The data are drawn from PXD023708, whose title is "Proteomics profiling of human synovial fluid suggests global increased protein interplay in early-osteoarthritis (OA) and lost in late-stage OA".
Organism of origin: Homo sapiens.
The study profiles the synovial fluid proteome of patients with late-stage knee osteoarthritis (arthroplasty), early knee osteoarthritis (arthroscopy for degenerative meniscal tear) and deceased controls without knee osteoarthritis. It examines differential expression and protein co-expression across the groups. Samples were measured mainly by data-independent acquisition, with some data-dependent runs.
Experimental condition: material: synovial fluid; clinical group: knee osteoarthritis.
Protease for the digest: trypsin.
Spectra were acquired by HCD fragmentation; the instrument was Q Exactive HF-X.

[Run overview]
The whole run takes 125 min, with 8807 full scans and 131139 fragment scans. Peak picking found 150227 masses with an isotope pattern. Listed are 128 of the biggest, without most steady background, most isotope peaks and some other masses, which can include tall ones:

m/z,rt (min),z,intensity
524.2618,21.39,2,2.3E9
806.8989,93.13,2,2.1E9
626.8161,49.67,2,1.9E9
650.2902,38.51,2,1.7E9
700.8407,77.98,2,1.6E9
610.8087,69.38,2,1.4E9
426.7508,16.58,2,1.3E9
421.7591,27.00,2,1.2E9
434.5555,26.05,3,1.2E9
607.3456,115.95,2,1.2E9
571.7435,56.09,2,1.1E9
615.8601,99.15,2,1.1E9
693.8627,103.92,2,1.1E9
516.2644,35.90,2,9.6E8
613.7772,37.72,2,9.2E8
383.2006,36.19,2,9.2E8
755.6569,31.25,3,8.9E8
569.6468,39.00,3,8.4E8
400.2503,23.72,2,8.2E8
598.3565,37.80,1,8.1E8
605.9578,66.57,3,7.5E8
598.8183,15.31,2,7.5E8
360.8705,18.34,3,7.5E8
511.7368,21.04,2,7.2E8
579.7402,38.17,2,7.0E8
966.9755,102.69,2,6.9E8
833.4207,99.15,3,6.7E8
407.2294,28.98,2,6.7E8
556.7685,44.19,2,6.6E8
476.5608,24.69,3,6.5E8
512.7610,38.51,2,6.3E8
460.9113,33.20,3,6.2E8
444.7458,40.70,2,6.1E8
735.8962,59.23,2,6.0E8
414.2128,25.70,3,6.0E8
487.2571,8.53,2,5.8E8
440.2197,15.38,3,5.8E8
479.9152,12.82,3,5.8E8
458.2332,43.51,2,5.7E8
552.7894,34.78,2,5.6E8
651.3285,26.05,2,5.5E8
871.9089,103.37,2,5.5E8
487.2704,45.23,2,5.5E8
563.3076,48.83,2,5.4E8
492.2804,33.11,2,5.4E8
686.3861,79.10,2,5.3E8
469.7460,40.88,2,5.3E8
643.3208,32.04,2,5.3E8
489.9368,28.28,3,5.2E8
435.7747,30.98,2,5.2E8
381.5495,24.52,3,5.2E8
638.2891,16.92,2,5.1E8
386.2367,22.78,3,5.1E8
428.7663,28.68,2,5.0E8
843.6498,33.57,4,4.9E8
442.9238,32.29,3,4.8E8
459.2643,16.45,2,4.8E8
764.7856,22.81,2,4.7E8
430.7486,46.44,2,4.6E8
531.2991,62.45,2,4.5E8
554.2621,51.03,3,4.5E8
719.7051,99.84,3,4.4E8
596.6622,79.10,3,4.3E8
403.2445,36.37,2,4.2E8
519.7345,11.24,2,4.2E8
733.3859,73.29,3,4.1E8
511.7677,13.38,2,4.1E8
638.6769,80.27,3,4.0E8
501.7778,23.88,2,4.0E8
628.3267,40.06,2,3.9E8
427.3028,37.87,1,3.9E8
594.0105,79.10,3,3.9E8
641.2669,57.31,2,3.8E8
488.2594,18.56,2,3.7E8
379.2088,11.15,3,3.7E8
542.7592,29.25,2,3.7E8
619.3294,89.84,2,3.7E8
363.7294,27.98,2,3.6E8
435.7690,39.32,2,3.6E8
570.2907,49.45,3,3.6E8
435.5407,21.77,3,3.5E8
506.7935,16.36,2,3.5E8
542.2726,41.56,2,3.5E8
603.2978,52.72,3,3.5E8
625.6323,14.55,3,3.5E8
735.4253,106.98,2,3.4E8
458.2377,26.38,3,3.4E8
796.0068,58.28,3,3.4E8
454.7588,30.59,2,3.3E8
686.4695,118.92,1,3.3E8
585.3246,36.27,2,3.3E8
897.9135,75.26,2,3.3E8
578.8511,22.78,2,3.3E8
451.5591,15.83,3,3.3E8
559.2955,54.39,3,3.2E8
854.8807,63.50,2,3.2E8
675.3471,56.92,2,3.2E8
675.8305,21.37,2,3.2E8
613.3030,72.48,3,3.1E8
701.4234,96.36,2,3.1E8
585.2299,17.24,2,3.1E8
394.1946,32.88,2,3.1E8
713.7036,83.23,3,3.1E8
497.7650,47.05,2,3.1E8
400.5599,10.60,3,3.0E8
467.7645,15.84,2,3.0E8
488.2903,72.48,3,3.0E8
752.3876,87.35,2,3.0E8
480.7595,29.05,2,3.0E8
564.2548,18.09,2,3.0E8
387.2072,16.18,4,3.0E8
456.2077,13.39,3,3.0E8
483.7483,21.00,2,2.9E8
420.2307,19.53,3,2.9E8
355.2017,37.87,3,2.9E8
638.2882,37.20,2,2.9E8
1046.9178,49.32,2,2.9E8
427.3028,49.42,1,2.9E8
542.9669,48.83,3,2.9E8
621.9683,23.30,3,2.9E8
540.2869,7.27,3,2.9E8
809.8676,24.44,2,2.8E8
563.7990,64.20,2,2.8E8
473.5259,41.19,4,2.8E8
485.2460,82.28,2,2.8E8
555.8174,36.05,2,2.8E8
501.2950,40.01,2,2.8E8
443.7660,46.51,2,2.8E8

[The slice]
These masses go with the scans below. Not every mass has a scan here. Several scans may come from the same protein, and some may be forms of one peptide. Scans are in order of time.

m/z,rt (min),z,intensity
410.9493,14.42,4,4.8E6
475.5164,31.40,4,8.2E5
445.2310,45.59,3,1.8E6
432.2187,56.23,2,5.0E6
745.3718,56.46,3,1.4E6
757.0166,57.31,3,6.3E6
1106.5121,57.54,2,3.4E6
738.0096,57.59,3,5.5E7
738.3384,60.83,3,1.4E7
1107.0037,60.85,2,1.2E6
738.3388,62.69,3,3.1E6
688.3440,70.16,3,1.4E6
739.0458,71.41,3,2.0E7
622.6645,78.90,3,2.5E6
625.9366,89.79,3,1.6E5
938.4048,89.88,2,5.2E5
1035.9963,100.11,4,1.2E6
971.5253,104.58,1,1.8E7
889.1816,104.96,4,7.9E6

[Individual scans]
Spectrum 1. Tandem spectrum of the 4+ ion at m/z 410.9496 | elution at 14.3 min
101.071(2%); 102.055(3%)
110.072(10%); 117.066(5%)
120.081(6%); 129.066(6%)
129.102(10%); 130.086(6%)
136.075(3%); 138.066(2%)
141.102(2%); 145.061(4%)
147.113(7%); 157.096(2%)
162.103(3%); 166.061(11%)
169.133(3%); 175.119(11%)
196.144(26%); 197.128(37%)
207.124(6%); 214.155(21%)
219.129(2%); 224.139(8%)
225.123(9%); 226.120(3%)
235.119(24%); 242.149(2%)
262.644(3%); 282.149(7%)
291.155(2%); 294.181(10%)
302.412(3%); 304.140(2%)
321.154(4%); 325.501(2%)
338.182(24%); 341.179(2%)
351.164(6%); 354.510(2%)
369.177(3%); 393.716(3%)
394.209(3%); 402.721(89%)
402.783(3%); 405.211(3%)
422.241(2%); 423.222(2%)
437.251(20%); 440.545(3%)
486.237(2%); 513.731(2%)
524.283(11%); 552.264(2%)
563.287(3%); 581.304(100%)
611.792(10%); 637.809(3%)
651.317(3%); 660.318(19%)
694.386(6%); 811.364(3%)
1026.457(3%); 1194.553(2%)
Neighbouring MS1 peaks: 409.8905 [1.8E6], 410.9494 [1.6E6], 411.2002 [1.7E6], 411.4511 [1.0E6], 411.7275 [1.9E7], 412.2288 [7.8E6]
Identified fragments: y1 at 147.113, y2 at 294.181, y3 at 423.222, y4 at 552.264, y6 at 811.364, y9^2 at 611.792, y10^2 at 660.318, y10^3 at 440.545, y11^3 at 486.237, y1-H2O at 129.102, y1-NH3 at 130.086, y3-H2O at 405.211, y10-H2O^2 at 651.317, b3-H2O at 304.140, a2 at 157.096, immonium E at 102.055, immonium H at 110.072, immonium F at 120.081
Putative peptide: SPHPPEK[Carbamidomethyl]C[Carbamidomethyl]VEEFK
Estimated confidence: likely, 65%
Alternatives: SPHPPE[Carbamidomethyl]KC[Carbamidomethyl]VEEFK (long shot, 5%); anything else (long shot, 30%)
Too few site-determining ions to place the modification firmly.
From: Apolipoprotein M (APOM, O95445), if the peptide is right

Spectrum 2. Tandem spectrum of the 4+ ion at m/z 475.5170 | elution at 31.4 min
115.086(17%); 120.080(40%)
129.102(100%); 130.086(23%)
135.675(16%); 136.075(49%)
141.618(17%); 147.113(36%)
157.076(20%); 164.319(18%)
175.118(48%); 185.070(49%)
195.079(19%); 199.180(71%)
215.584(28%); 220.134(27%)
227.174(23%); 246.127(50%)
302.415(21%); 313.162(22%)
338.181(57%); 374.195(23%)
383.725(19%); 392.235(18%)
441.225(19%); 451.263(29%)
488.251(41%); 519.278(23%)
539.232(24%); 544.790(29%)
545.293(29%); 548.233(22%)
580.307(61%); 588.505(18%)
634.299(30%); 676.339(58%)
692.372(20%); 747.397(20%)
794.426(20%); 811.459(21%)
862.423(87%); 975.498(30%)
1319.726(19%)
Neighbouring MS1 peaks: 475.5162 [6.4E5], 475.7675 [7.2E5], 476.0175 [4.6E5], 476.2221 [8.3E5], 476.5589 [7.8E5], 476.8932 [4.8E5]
Identified fragments: y1 at 147.113, y4 at 519.278, y5 at 634.299, y6 at 747.397, y6^2 at 374.195, y7 at 862.423, y8 at 975.498, y8^2 at 488.251, y9^2 at 544.790, b2^2 at 129.102, b7 at 811.459, y1-NH3 at 130.086, b7-NH3 at 794.426, y9^2 13C at 545.293
Putative peptide: KKPTENIIIDLDKEDK
Estimated confidence: near certain, 99%
From: Versican core protein (VCAN, P13611)

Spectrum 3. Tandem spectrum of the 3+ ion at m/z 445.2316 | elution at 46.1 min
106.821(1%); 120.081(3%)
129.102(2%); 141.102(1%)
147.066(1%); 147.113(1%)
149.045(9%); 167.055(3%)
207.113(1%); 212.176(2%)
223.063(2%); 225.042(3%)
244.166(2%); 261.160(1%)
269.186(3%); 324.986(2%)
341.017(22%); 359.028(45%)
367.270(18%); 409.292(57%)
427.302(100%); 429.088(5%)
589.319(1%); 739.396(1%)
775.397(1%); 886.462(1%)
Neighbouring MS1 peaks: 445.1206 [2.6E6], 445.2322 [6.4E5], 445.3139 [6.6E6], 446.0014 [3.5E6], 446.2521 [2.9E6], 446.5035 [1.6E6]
Identified fragments: y1 at 147.113, y6 at 739.396, y7 at 886.462, y1-H2O at 129.102, immonium F at 120.081
Putative peptide: VNSFFSTFKEK
Estimated confidence: very likely, 90%
From: Apolipoprotein A-IV (APOA4, P06727)

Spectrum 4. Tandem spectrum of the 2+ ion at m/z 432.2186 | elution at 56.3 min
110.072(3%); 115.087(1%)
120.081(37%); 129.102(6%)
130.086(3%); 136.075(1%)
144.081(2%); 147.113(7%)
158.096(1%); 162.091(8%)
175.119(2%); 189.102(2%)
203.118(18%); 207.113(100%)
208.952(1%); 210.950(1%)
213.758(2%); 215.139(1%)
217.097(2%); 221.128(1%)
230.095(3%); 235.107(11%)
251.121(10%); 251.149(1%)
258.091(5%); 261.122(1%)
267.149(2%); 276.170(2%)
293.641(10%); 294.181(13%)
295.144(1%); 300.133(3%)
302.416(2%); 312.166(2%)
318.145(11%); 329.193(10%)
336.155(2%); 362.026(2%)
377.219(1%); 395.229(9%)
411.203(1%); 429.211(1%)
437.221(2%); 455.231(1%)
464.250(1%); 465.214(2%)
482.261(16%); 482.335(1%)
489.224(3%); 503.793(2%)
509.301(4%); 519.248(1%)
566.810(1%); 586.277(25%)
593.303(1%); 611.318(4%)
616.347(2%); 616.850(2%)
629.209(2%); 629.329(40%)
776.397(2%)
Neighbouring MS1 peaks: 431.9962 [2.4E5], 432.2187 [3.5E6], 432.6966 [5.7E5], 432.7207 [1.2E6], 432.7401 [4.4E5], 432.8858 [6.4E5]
Identified fragments: y1 at 147.113, y2 at 294.181, y3 at 395.229, y4 at 482.261, y5 at 629.329, y6 at 776.397, b2 at 235.107, y1-H2O at 129.102, y1-NH3 at 130.086, y2-H2O at 276.170, y3-H2O at 377.219, y4-H2O at 464.250, y5-H2O at 611.318, b2-H2O at 217.097, a2 at 207.113, internal FF-CO at 267.149, internal FF at 295.144, internal FST-H2O at 318.145, internal FST at 336.155, immonium F at 120.081
Putative peptide: SFFSTFK
Estimated confidence: near certain, 99%
From: Apolipoprotein A-IV (APOA4, P06727)

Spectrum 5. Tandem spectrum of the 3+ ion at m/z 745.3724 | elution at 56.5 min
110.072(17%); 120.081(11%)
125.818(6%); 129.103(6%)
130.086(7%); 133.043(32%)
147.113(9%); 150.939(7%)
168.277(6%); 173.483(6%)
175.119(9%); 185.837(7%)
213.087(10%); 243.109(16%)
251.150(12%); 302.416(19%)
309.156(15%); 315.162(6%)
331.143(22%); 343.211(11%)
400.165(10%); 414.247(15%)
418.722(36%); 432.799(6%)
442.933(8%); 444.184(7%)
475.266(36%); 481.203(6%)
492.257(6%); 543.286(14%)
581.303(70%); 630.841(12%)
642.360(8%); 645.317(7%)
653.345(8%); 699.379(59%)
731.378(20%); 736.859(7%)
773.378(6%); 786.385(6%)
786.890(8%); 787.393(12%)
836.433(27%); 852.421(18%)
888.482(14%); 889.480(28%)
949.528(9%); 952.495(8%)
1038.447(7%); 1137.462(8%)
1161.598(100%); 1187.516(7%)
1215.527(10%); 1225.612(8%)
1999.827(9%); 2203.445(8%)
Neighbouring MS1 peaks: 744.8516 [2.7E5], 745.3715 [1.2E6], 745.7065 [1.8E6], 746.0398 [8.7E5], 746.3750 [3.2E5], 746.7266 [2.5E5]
Identified fragments: y1 at 175.119, y3 at 343.211, y4 at 414.247, y5 at 543.286, y6 at 642.360, y7 at 699.379, y8 at 836.433, y8^2 at 418.722, y9 at 949.528, y9^2 at 475.266, y11 at 1161.598, y11^2 at 581.303, y12^2 at 630.841, y14^2 at 731.378, y16^2 at 852.421, y18^2 at 952.495, b3 at 331.143, y15-NH3^2 at 786.890, b4-H2O at 400.165, internal PD at 213.087, internal NQ at 243.109, internal IH at 251.150, internal NQNS at 444.184, immonium H at 110.072, immonium C(cam) at 133.043, y15-NH3^2 13C at 787.393
Putative peptide: LGC[Carbamidomethyl]SLNQNSVPDIHGVEAPAR
Estimated confidence: near certain, 99%
From: Dystroglycan 1 (DAG1, Q14118)

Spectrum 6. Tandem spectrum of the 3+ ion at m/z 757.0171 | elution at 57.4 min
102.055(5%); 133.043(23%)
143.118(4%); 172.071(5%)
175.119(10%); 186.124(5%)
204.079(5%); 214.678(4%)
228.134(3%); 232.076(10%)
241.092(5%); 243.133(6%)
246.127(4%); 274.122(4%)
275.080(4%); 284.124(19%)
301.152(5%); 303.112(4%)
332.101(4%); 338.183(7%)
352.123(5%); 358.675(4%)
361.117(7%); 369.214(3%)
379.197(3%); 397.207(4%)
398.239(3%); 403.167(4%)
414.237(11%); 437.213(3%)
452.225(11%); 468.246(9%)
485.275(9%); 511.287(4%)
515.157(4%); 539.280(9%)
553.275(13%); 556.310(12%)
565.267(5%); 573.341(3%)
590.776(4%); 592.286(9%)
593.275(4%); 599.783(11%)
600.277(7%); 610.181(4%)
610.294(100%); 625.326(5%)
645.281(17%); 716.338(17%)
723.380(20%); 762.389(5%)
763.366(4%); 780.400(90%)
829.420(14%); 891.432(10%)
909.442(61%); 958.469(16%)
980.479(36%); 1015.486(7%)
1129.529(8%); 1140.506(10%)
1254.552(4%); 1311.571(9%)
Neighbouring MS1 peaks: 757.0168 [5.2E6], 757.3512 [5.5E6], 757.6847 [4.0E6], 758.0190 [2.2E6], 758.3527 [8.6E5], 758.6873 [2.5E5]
Identified fragments: y1 at 175.119, y2 at 338.183, y3 at 452.225, y4 at 553.275, y5 at 610.294, y6 at 723.380, y7 at 780.400, y8 at 909.442, y9 at 980.479, y10 at 1140.506, y11 at 1254.552, y12 at 1311.571, b2 at 301.152, b3 at 414.237, b4 at 485.275, b5 at 556.310, b6 at 716.338, b6^2 at 358.675, b7 at 829.420, b8 at 958.469, b9 at 1015.486, b10 at 1129.529, b10^2 at 565.267, b11^2 at 645.281, y5-H2O at 592.286, y5-NH3 at 593.275, y7-H2O at 762.389, y7-NH3 at 763.366, y8-H2O at 891.432, b2-NH3 at 284.124, b3-NH3 at 397.207, b4-NH3 at 468.246, b5-NH3 at 539.280, internal GN at 172.071, internal AC[Carbamidomethyl]-CO at 204.079, internal GLG at 228.134, internal AC[Carbamidomethyl] at 232.076, internal LE at 243.133, internal C[Carbamidomethyl]L-CO at 246.127, internal C[Carbamidomethyl]L at 274.122, internal NC[Carbamidomethyl] at 275.080, internal AAC[Carbamidomethyl] at 303.112, internal GNC[Carbamidomethyl] at 332.101, internal C[Carbamidomethyl]AE at 361.117, internal C[Carbamidomethyl]LE at 403.167, immonium E at 102.055, immonium C(cam) at 133.043
Putative peptide: DK[Carbamidomethyl]LAAC[Carbamidomethyl]LEGNC[Carbamidomethyl]AEGLGTNYR
Estimated confidence: toss-up, 50%
Alternatives: [Carbamidomethyl]-DKLAAC[Carbamidomethyl]LEGNC[Carbamidomethyl]AEGLGTNYR (long shot, 20%); anything else (long shot, 30%)
Too few site-determining ions to place the modification firmly.
From: Prothrombin (F2, P00734), if the peptide is right

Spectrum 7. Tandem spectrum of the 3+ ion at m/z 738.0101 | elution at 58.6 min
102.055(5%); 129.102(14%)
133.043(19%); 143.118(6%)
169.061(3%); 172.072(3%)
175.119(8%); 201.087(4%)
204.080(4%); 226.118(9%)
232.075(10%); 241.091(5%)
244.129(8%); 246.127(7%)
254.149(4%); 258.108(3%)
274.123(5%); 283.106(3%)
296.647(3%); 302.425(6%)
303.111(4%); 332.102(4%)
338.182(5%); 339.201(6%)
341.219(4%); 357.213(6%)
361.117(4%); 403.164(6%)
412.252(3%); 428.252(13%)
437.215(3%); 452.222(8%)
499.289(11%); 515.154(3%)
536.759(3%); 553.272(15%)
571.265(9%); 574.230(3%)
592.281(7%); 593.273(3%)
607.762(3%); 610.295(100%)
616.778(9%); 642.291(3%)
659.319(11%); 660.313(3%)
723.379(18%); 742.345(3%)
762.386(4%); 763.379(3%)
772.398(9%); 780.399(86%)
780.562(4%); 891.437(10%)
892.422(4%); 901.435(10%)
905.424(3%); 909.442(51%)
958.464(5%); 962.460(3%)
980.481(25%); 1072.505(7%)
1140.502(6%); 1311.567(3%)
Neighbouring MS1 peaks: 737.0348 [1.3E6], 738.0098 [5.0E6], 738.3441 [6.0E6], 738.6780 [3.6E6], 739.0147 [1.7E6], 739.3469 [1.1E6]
Identified fragments: y1 at 175.119, y2 at 338.182, y3 at 452.222, y4 at 553.272, y5 at 610.295, y6 at 723.379, y7 at 780.399, y8 at 909.442, y9 at 980.481, y10 at 1140.502, y12 at 1311.567, b2 at 244.129, b3 at 357.213, b4 at 428.252, b5 at 499.289, b6 at 659.319, b7 at 772.398, b8 at 901.435, b9 at 958.464, b10 at 1072.505, b10^2 at 536.759, b11^2 at 616.778, y5-H2O at 592.281, y5-NH3 at 593.273, y5-H2O^2 at 296.647, y7-H2O at 762.386, y7-NH3 at 763.379, y8-H2O at 891.437, y8-NH3 at 892.422, y9-H2O at 962.460, b2-H2O at 226.118, b3-H2O at 339.201, b6-NH3 at 642.291, b11-H2O^2 at 607.762, internal GN at 172.072, internal AE at 201.087, internal AC[Carbamidomethyl]-CO at 204.080, internal AC[Carbamidomethyl] at 232.075, internal C[Carbamidomethyl]L-CO at 246.127, internal AEG at 258.108, internal C[Carbamidomethyl]L at 274.123, internal AAC[Carbamidomethyl] at 303.111, internal GNC[Carbamidomethyl] at 332.102, internal C[Carbamidomethyl]AE at 361.117, internal C[Carbamidomethyl]LE at 403.164, immonium E at 102.055, immonium C(cam) at 133.043
Putative peptide: DKLAAC[Carbamidomethyl]LEGNC[Carbamidomethyl]AEGLGTNYR
Estimated confidence: near certain, 99%
From: Prothrombin (F2, P00734)

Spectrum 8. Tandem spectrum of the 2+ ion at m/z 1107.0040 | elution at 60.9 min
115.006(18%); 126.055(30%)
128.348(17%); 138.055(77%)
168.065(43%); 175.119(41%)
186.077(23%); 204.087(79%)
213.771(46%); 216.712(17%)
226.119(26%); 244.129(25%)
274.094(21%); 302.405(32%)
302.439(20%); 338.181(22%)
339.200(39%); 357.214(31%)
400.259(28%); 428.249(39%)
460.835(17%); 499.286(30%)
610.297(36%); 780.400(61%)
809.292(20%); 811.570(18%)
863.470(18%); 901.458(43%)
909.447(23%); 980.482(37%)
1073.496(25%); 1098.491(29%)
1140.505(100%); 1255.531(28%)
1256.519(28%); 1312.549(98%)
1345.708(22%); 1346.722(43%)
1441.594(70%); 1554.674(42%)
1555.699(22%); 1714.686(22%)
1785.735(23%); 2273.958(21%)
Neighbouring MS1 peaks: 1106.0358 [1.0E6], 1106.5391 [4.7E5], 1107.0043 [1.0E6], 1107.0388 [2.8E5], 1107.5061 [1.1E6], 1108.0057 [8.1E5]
Relative to scan 7, this peptide measures about 0.98 Da heavier. Shared peaks include scan 7's b5, y1, y2, y5, y7, y8, y9 and y10. Shifted by that mass: scan 7's b10 to 1073.496, y12 to 1312.549.
Identified fragments: y1 at 175.119, y2 at 338.181, y5 at 610.297, y7 at 780.400, y8 at 909.447, y9 at 980.482, y10 at 1140.505, y11 at 1255.531, y12 at 1312.549, y13 at 1441.594, y14 at 1554.674, y15 at 1714.686, y16 at 1785.735, b2 at 244.129, b3 at 357.214, b4 at 428.249, b5 at 499.286, b8 at 901.458, b10 at 1073.496, b2-H2O at 226.119, b3-H2O at 339.200, precursor-NH3^2 at 1098.491
Putative peptide: DKLAAC[Carbamidomethyl]LEGN[Deamidated]C[Carbamidomethyl]AEGLGTNYR
Estimated confidence: near certain, 99%
From: Prothrombin (F2, P00734)

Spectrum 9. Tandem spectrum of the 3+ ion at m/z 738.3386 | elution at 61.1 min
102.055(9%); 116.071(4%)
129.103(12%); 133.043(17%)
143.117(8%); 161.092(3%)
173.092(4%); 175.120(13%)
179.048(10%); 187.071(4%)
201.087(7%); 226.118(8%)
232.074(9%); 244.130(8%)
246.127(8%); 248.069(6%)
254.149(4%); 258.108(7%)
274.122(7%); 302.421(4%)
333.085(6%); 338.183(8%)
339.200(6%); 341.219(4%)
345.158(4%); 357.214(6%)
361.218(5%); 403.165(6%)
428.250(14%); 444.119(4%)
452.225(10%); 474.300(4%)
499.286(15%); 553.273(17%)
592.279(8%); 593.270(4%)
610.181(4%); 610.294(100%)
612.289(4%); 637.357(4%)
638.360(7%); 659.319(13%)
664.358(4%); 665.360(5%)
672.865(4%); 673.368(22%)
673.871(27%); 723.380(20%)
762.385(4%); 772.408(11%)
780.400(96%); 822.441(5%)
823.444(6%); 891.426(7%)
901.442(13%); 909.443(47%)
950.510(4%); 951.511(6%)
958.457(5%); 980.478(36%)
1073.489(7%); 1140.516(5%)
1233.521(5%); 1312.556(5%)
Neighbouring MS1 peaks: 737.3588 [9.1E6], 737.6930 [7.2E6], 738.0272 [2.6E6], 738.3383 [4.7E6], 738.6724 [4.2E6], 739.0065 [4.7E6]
The same neutral mass as scan 8, in a different charge state and at about the same time. The peaks in common include scan 8's y1, y2, y5, y7, y8, y9, y10 and y12.
Identified fragments: y1 at 175.120, y2 at 338.183, y3 at 452.225, y4 at 553.273, y5 at 610.294, y6 at 723.380, y7 at 780.400, y8 at 909.443, y9 at 980.478, y10 at 1140.516, y12 at 1312.556, b2 at 244.130, b3 at 357.214, b4 at 428.250, b5 at 499.286, b6 at 659.319, b7 at 772.408, b8 at 901.442, b9 at 958.457, b10 at 1073.489, b11 at 1233.521, y5-H2O at 592.279, y5-NH3 at 593.270, y7-H2O at 762.385, y8-H2O at 891.426, b2-H2O at 226.118, b3-H2O at 339.200, internal AE-CO at 173.092, internal EG at 187.071, internal AE at 201.087, internal AC[Carbamidomethyl] at 232.074, internal C[Carbamidomethyl]L-CO at 246.127, internal AEG at 258.108, internal C[Carbamidomethyl]L at 274.122, internal GN[Deamidated]C[Carbamidomethyl] at 333.085, internal AC[Carbamidomethyl]L at 345.158, internal C[Carbamidomethyl]LE at 403.165, immonium E at 102.055, immonium C(cam) at 133.043
Putative peptide: DKLAAC[Carbamidomethyl]LEGN[Deamidated]C[Carbamidomethyl]AEGLGTNYR
Estimated confidence: near certain, 98%
From: Prothrombin (F2, P00734)

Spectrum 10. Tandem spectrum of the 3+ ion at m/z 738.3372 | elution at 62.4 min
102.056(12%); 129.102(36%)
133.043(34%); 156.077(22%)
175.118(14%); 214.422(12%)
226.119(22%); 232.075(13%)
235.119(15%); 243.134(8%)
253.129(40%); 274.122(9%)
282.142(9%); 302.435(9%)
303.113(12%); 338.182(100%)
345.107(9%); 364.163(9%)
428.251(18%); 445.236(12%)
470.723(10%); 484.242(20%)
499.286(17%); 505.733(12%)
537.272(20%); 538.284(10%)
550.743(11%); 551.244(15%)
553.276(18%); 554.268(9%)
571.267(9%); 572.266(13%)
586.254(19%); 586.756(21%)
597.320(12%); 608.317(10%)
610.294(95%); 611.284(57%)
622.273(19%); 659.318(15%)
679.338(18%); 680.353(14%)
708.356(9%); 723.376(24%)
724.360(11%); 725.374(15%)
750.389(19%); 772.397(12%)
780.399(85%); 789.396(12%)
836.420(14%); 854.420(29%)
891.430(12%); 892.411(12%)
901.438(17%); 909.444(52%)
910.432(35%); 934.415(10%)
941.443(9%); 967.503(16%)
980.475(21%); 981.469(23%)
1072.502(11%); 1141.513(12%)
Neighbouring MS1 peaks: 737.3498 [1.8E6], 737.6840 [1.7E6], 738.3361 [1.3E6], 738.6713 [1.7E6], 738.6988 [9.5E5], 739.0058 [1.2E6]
Same neutral mass as scan 8, at another charge, but 2 min later. Shared peaks include scan 8's b5, b8, y1, y2, y5, y7, y8 and y9.
Identified fragments: y1 at 175.118, y2 at 338.182, y4 at 553.276, y5 at 610.294, y6 at 723.376, y7 at 780.399, y8 at 909.444, y9 at 980.475, b4 at 428.251, b5 at 499.286, b6 at 659.318, b7 at 772.397, b8 at 901.438, y8-H2O at 891.430, y8-NH3 at 892.411, b2-H2O at 226.119, b9-NH3 at 941.443, internal AC[Carbamidomethyl] at 232.075, internal LE at 243.134, internal C[Carbamidomethyl]L at 274.122, internal AAC[Carbamidomethyl] at 303.113, immonium E at 102.056, immonium C(cam) at 133.043
Putative peptide: DKLAAC[Carbamidomethyl]LEGN[Deamidated]C[Carbamidomethyl]AEGLGTNYR
Estimated confidence: very likely, 90%
From: Prothrombin (F2, P00734)

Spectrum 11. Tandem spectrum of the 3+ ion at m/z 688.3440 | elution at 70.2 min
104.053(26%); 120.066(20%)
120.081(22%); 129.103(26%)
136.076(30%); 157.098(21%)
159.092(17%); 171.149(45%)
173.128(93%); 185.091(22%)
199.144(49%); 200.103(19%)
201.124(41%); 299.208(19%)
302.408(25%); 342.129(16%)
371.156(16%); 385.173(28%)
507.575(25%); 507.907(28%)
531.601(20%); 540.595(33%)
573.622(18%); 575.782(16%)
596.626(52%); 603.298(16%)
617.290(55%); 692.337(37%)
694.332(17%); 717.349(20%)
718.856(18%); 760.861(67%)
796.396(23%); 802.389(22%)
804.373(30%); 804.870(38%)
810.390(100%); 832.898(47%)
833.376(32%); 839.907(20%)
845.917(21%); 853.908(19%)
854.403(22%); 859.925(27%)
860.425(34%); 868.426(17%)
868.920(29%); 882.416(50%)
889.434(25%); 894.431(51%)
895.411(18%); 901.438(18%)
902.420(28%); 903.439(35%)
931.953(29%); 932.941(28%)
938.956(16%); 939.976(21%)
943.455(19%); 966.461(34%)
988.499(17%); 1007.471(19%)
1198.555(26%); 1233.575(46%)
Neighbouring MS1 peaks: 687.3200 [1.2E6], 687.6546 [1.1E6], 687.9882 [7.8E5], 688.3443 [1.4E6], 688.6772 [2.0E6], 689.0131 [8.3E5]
Identified fragments: y8 at 882.416, y14^2 at 718.856, y15^2 at 839.907, y17^2 at 938.956, b13^2 at 692.337, b17^2 at 894.431
Putative peptide: VSTPK[Glutaryl]PATPSTDSTTTTTR
Estimated confidence: long shot, 35%
Alternatives: anything else (likely, 65%)
From: Dystroglycan 1 (DAG1, Q14118), if the peptide is right

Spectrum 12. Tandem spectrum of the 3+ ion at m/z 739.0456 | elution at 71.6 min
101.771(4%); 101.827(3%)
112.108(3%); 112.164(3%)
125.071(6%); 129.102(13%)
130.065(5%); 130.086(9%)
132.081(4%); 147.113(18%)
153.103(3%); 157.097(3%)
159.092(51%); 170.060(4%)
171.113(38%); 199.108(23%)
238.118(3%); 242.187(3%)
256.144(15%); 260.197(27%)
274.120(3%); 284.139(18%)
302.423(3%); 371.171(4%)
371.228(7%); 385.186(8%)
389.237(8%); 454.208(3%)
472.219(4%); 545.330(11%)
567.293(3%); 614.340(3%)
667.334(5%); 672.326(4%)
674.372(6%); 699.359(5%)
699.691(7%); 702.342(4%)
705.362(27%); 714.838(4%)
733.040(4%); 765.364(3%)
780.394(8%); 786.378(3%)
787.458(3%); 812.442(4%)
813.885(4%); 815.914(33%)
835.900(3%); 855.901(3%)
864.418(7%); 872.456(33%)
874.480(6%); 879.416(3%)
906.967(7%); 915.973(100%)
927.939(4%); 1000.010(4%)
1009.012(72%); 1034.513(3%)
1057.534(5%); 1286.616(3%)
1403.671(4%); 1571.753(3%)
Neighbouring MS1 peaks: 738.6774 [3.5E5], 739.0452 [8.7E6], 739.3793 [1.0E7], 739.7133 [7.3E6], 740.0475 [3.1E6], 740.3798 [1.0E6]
Identified fragments: y1 at 147.113, y2 at 260.197, y3 at 389.237, y5 at 674.372, y6 at 787.458, b12^2 at 714.838, y1-H2O at 129.102, y1-NH3 at 130.086, y2-H2O at 242.187, y3-H2O at 371.228, precursor-H2O^3 at 733.040
Putative peptide: LYSC[Carbamidomethyl]TP[Oxidation]RNFSVSIREELK
Estimated confidence: long shot, 35%
Alternatives: anything else (likely, 65%)
From: Platelet-derived growth factor C (PDGFC, Q9NRA1), if the peptide is right

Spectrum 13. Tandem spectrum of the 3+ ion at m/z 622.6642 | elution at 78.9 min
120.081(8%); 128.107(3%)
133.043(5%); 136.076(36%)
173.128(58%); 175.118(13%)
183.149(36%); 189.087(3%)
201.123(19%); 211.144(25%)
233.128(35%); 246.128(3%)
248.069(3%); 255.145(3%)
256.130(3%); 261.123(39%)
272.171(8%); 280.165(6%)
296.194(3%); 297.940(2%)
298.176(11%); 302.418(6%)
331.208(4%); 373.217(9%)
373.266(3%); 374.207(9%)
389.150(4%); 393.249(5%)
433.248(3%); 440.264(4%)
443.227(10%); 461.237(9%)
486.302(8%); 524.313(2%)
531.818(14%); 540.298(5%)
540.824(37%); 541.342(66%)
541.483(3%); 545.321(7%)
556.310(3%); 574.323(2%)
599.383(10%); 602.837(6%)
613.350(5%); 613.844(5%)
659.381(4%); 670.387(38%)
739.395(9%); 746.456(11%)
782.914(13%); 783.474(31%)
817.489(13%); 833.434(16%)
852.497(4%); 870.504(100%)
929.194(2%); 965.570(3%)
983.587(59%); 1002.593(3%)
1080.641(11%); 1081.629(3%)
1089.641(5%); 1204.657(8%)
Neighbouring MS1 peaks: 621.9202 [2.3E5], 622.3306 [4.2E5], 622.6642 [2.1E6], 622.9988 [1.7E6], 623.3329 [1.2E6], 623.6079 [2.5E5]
Identified fragments: y1 at 175.118, y2 at 272.171, y3 at 373.217, y4 at 486.302, y5 at 599.383, y6 at 746.456, y7 at 817.489, y8 at 1002.593, y9 at 1089.641, y9^2 at 545.321, y10 at 1204.657, y10^2 at 602.837, y11^2 at 659.381, y12^2 at 739.395, y13^2 at 782.914, y14^2 at 833.434, b2 at 201.123, y2-NH3 at 255.145, a2 at 173.128, internal C[Carbamidomethyl]LD at 389.150, immonium F at 120.081, immonium C(cam) at 133.043
Putative peptide: SLTSC[Carbamidomethyl]LDSK[Carbamidomethyl]AFLLTPR
Estimated confidence: very likely, 90%
From: Apolipoprotein M (APOM, O95445)

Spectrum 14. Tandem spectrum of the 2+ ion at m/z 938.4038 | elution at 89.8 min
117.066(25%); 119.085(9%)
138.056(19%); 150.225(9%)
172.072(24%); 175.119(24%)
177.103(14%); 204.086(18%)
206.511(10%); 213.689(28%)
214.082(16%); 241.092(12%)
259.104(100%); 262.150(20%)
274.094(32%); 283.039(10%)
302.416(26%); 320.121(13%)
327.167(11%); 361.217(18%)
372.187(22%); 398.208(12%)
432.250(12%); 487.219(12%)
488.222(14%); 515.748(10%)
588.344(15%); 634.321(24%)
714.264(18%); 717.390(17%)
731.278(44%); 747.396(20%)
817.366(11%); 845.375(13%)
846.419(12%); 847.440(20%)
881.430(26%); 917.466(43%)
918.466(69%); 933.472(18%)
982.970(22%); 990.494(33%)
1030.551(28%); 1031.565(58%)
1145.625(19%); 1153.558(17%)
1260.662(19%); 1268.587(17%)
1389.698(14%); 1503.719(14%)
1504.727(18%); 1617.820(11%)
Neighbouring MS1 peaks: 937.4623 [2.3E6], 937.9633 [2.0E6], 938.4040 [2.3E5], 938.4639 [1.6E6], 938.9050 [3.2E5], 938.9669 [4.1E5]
Identified fragments: y1 at 175.119, y3 at 361.217, y4 at 432.250, y6 at 634.321, y7 at 747.396, y8 at 933.472, y9 at 990.494, y10 at 1153.558, y11 at 1268.587, b3 at 320.121, a2 at 177.103
Putative peptide: GFDQC[Carbamidomethyl]DYGWLSDASVR
Estimated confidence: near certain, 99%
From: Versican core protein (VCAN, P13611)

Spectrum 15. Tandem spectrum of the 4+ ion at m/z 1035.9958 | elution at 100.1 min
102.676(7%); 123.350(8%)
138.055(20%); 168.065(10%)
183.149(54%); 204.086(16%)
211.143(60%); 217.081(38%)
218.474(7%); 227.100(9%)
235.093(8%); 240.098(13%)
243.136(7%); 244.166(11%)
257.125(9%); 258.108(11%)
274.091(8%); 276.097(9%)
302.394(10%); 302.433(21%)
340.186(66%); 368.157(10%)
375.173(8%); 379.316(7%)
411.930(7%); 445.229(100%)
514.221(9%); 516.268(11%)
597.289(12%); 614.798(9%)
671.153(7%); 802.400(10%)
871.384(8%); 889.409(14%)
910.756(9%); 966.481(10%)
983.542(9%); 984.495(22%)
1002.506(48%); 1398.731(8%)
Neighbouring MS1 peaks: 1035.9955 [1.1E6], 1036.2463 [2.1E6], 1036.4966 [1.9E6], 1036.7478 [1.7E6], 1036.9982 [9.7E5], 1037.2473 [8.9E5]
Identified fragments: y2 at 235.093, y4 at 445.229, y5 at 516.268, b2 at 217.081, b7 at 802.400, b8 at 889.409, b9 at 1002.506, b11^2 at 614.798, b9-H2O at 984.495, internal LPE at 340.186, internal EQQQ at 514.221, internal PELEQ at 597.289
Putative peptide: ESQDKTLSLPELEQQQEQQQEQQQEQVQM[Oxidation]LAPLES
Estimated confidence: toss-up, 60%
Alternatives: anything else (toss-up, 40%)
From: Apolipoprotein A-IV (APOA4, P06727), if the peptide is right

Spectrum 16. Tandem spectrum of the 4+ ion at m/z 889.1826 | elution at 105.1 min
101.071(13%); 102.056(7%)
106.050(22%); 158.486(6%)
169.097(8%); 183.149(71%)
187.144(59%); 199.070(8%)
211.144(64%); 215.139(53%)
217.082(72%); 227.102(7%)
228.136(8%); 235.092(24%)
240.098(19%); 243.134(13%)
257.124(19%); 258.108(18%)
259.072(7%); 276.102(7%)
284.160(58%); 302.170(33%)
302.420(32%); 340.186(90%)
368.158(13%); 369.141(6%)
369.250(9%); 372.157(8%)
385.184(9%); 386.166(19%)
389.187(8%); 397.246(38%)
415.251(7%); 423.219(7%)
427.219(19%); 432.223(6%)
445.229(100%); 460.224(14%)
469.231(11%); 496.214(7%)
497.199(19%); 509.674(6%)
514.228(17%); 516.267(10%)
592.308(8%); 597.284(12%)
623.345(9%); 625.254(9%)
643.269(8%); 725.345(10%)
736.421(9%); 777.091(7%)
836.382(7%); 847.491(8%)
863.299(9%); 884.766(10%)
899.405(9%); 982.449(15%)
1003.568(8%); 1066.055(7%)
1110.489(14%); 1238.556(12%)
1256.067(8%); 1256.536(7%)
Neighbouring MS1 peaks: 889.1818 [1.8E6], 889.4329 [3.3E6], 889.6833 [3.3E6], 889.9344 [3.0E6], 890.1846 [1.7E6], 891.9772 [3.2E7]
Identified fragments: y1 at 106.050, y2 at 235.092, y4 at 445.229, y5 at 516.267, b2 at 215.139, b3 at 302.170, b4 at 415.251, y2-H2O at 217.082, y4-H2O at 427.219, b3-H2O at 284.160, b4-H2O at 397.246, b6-H2O at 623.345, b7-H2O at 736.421, a2 at 187.144, internal AP at 169.097, internal LP-CO at 183.149, internal LP at 211.144, internal PE at 227.102, internal QV at 228.136, internal EQ-H2O at 240.098, internal EL at 243.134, internal QQ at 257.124, internal EQ at 258.108, internal QM[Oxidation] at 276.102, internal LPE at 340.186, internal EQQ-H2O at 368.158, internal QQQ at 385.184, internal EQQ at 386.166, internal QM[Oxidation]L at 389.187, internal QM[Oxidation]LA at 460.224, internal PELE at 469.231, internal EQQQ at 514.228, internal PELEQ at 597.284, internal PELEQQ at 725.345, immonium Q at 101.071, immonium E at 102.056
Putative peptide: TLSLPELEQQQEQQQEQQQEQVQM[Oxidation]LAPLES
Estimated confidence: toss-up, 60%
Alternatives: anything else (toss-up, 40%)
From: Apolipoprotein A-IV (APOA4, P06727), if the peptide is right

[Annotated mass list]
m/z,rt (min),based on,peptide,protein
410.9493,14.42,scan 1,SPHPPEK[Carbamidomethyl]C[Carbamidomethyl]VEEFK (uncertain),"APOM, if the peptide is right"
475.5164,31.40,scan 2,KKPTENIIIDLDKEDK,VCAN
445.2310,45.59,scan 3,VNSFFSTFKEK,APOA4
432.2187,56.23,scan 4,SFFSTFK,APOA4
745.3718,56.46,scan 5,LGC[Carbamidomethyl]SLNQNSVPDIHGVEAPAR,DAG1
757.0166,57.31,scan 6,DK[Carbamidomethyl]LAAC[Carbamidomethyl]LEGNC[Carbamidomethyl]AEGLGTNYR (uncertain),"F2, if the peptide is right"
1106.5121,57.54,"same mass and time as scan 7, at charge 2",DKLAAC[Carbamidomethyl]LEGNC[Carbamidomethyl]AEGLGTNYR,F2
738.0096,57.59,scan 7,DKLAAC[Carbamidomethyl]LEGNC[Carbamidomethyl]AEGLGTNYR,F2
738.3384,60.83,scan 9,DKLAAC[Carbamidomethyl]LEGN[Deamidated]C[Carbamidomethyl]AEGLGTNYR,F2
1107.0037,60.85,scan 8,DKLAAC[Carbamidomethyl]LEGN[Deamidated]C[Carbamidomethyl]AEGLGTNYR,F2
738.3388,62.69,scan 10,DKLAAC[Carbamidomethyl]LEGN[Deamidated]C[Carbamidomethyl]AEGLGTNYR,F2
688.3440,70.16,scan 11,VSTPK[Glutaryl]PATPSTDSTTTTTR (only a guess),"DAG1, if the peptide is right"
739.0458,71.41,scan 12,LYSC[Carbamidomethyl]TP[Oxidation]RNFSVSIREELK (only a guess),"PDGFC, if the peptide is right"
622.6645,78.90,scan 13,SLTSC[Carbamidomethyl]LDSK[Carbamidomethyl]AFLLTPR,APOM
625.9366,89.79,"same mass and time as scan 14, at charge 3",GFDQC[Carbamidomethyl]DYGWLSDASVR,VCAN
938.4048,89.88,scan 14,GFDQC[Carbamidomethyl]DYGWLSDASVR,VCAN
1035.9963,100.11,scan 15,ESQDKTLSLPELEQQQEQQQEQQQEQVQM[Oxidation]LAPLES (uncertain),"APOA4, if the peptide is right"
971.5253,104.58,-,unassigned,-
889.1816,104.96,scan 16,TLSLPELEQQQEQQQEQQQEQVQM[Oxidation]LAPLES (uncertain),"APOA4, if the peptide is right"

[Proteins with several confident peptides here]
- Scans 2 and 14: 2 peptides of Versican core protein (VCAN, P13611). These scans cover residues 290-305 and 2537-2552 of its 3396 residues.
- Scans 3 and 4: 2 peptides of Apolipoprotein A-IV (APOA4, P06727). These scans cover residues 351-361 of its 396 residues. Scans 15 and 16 may belong here too.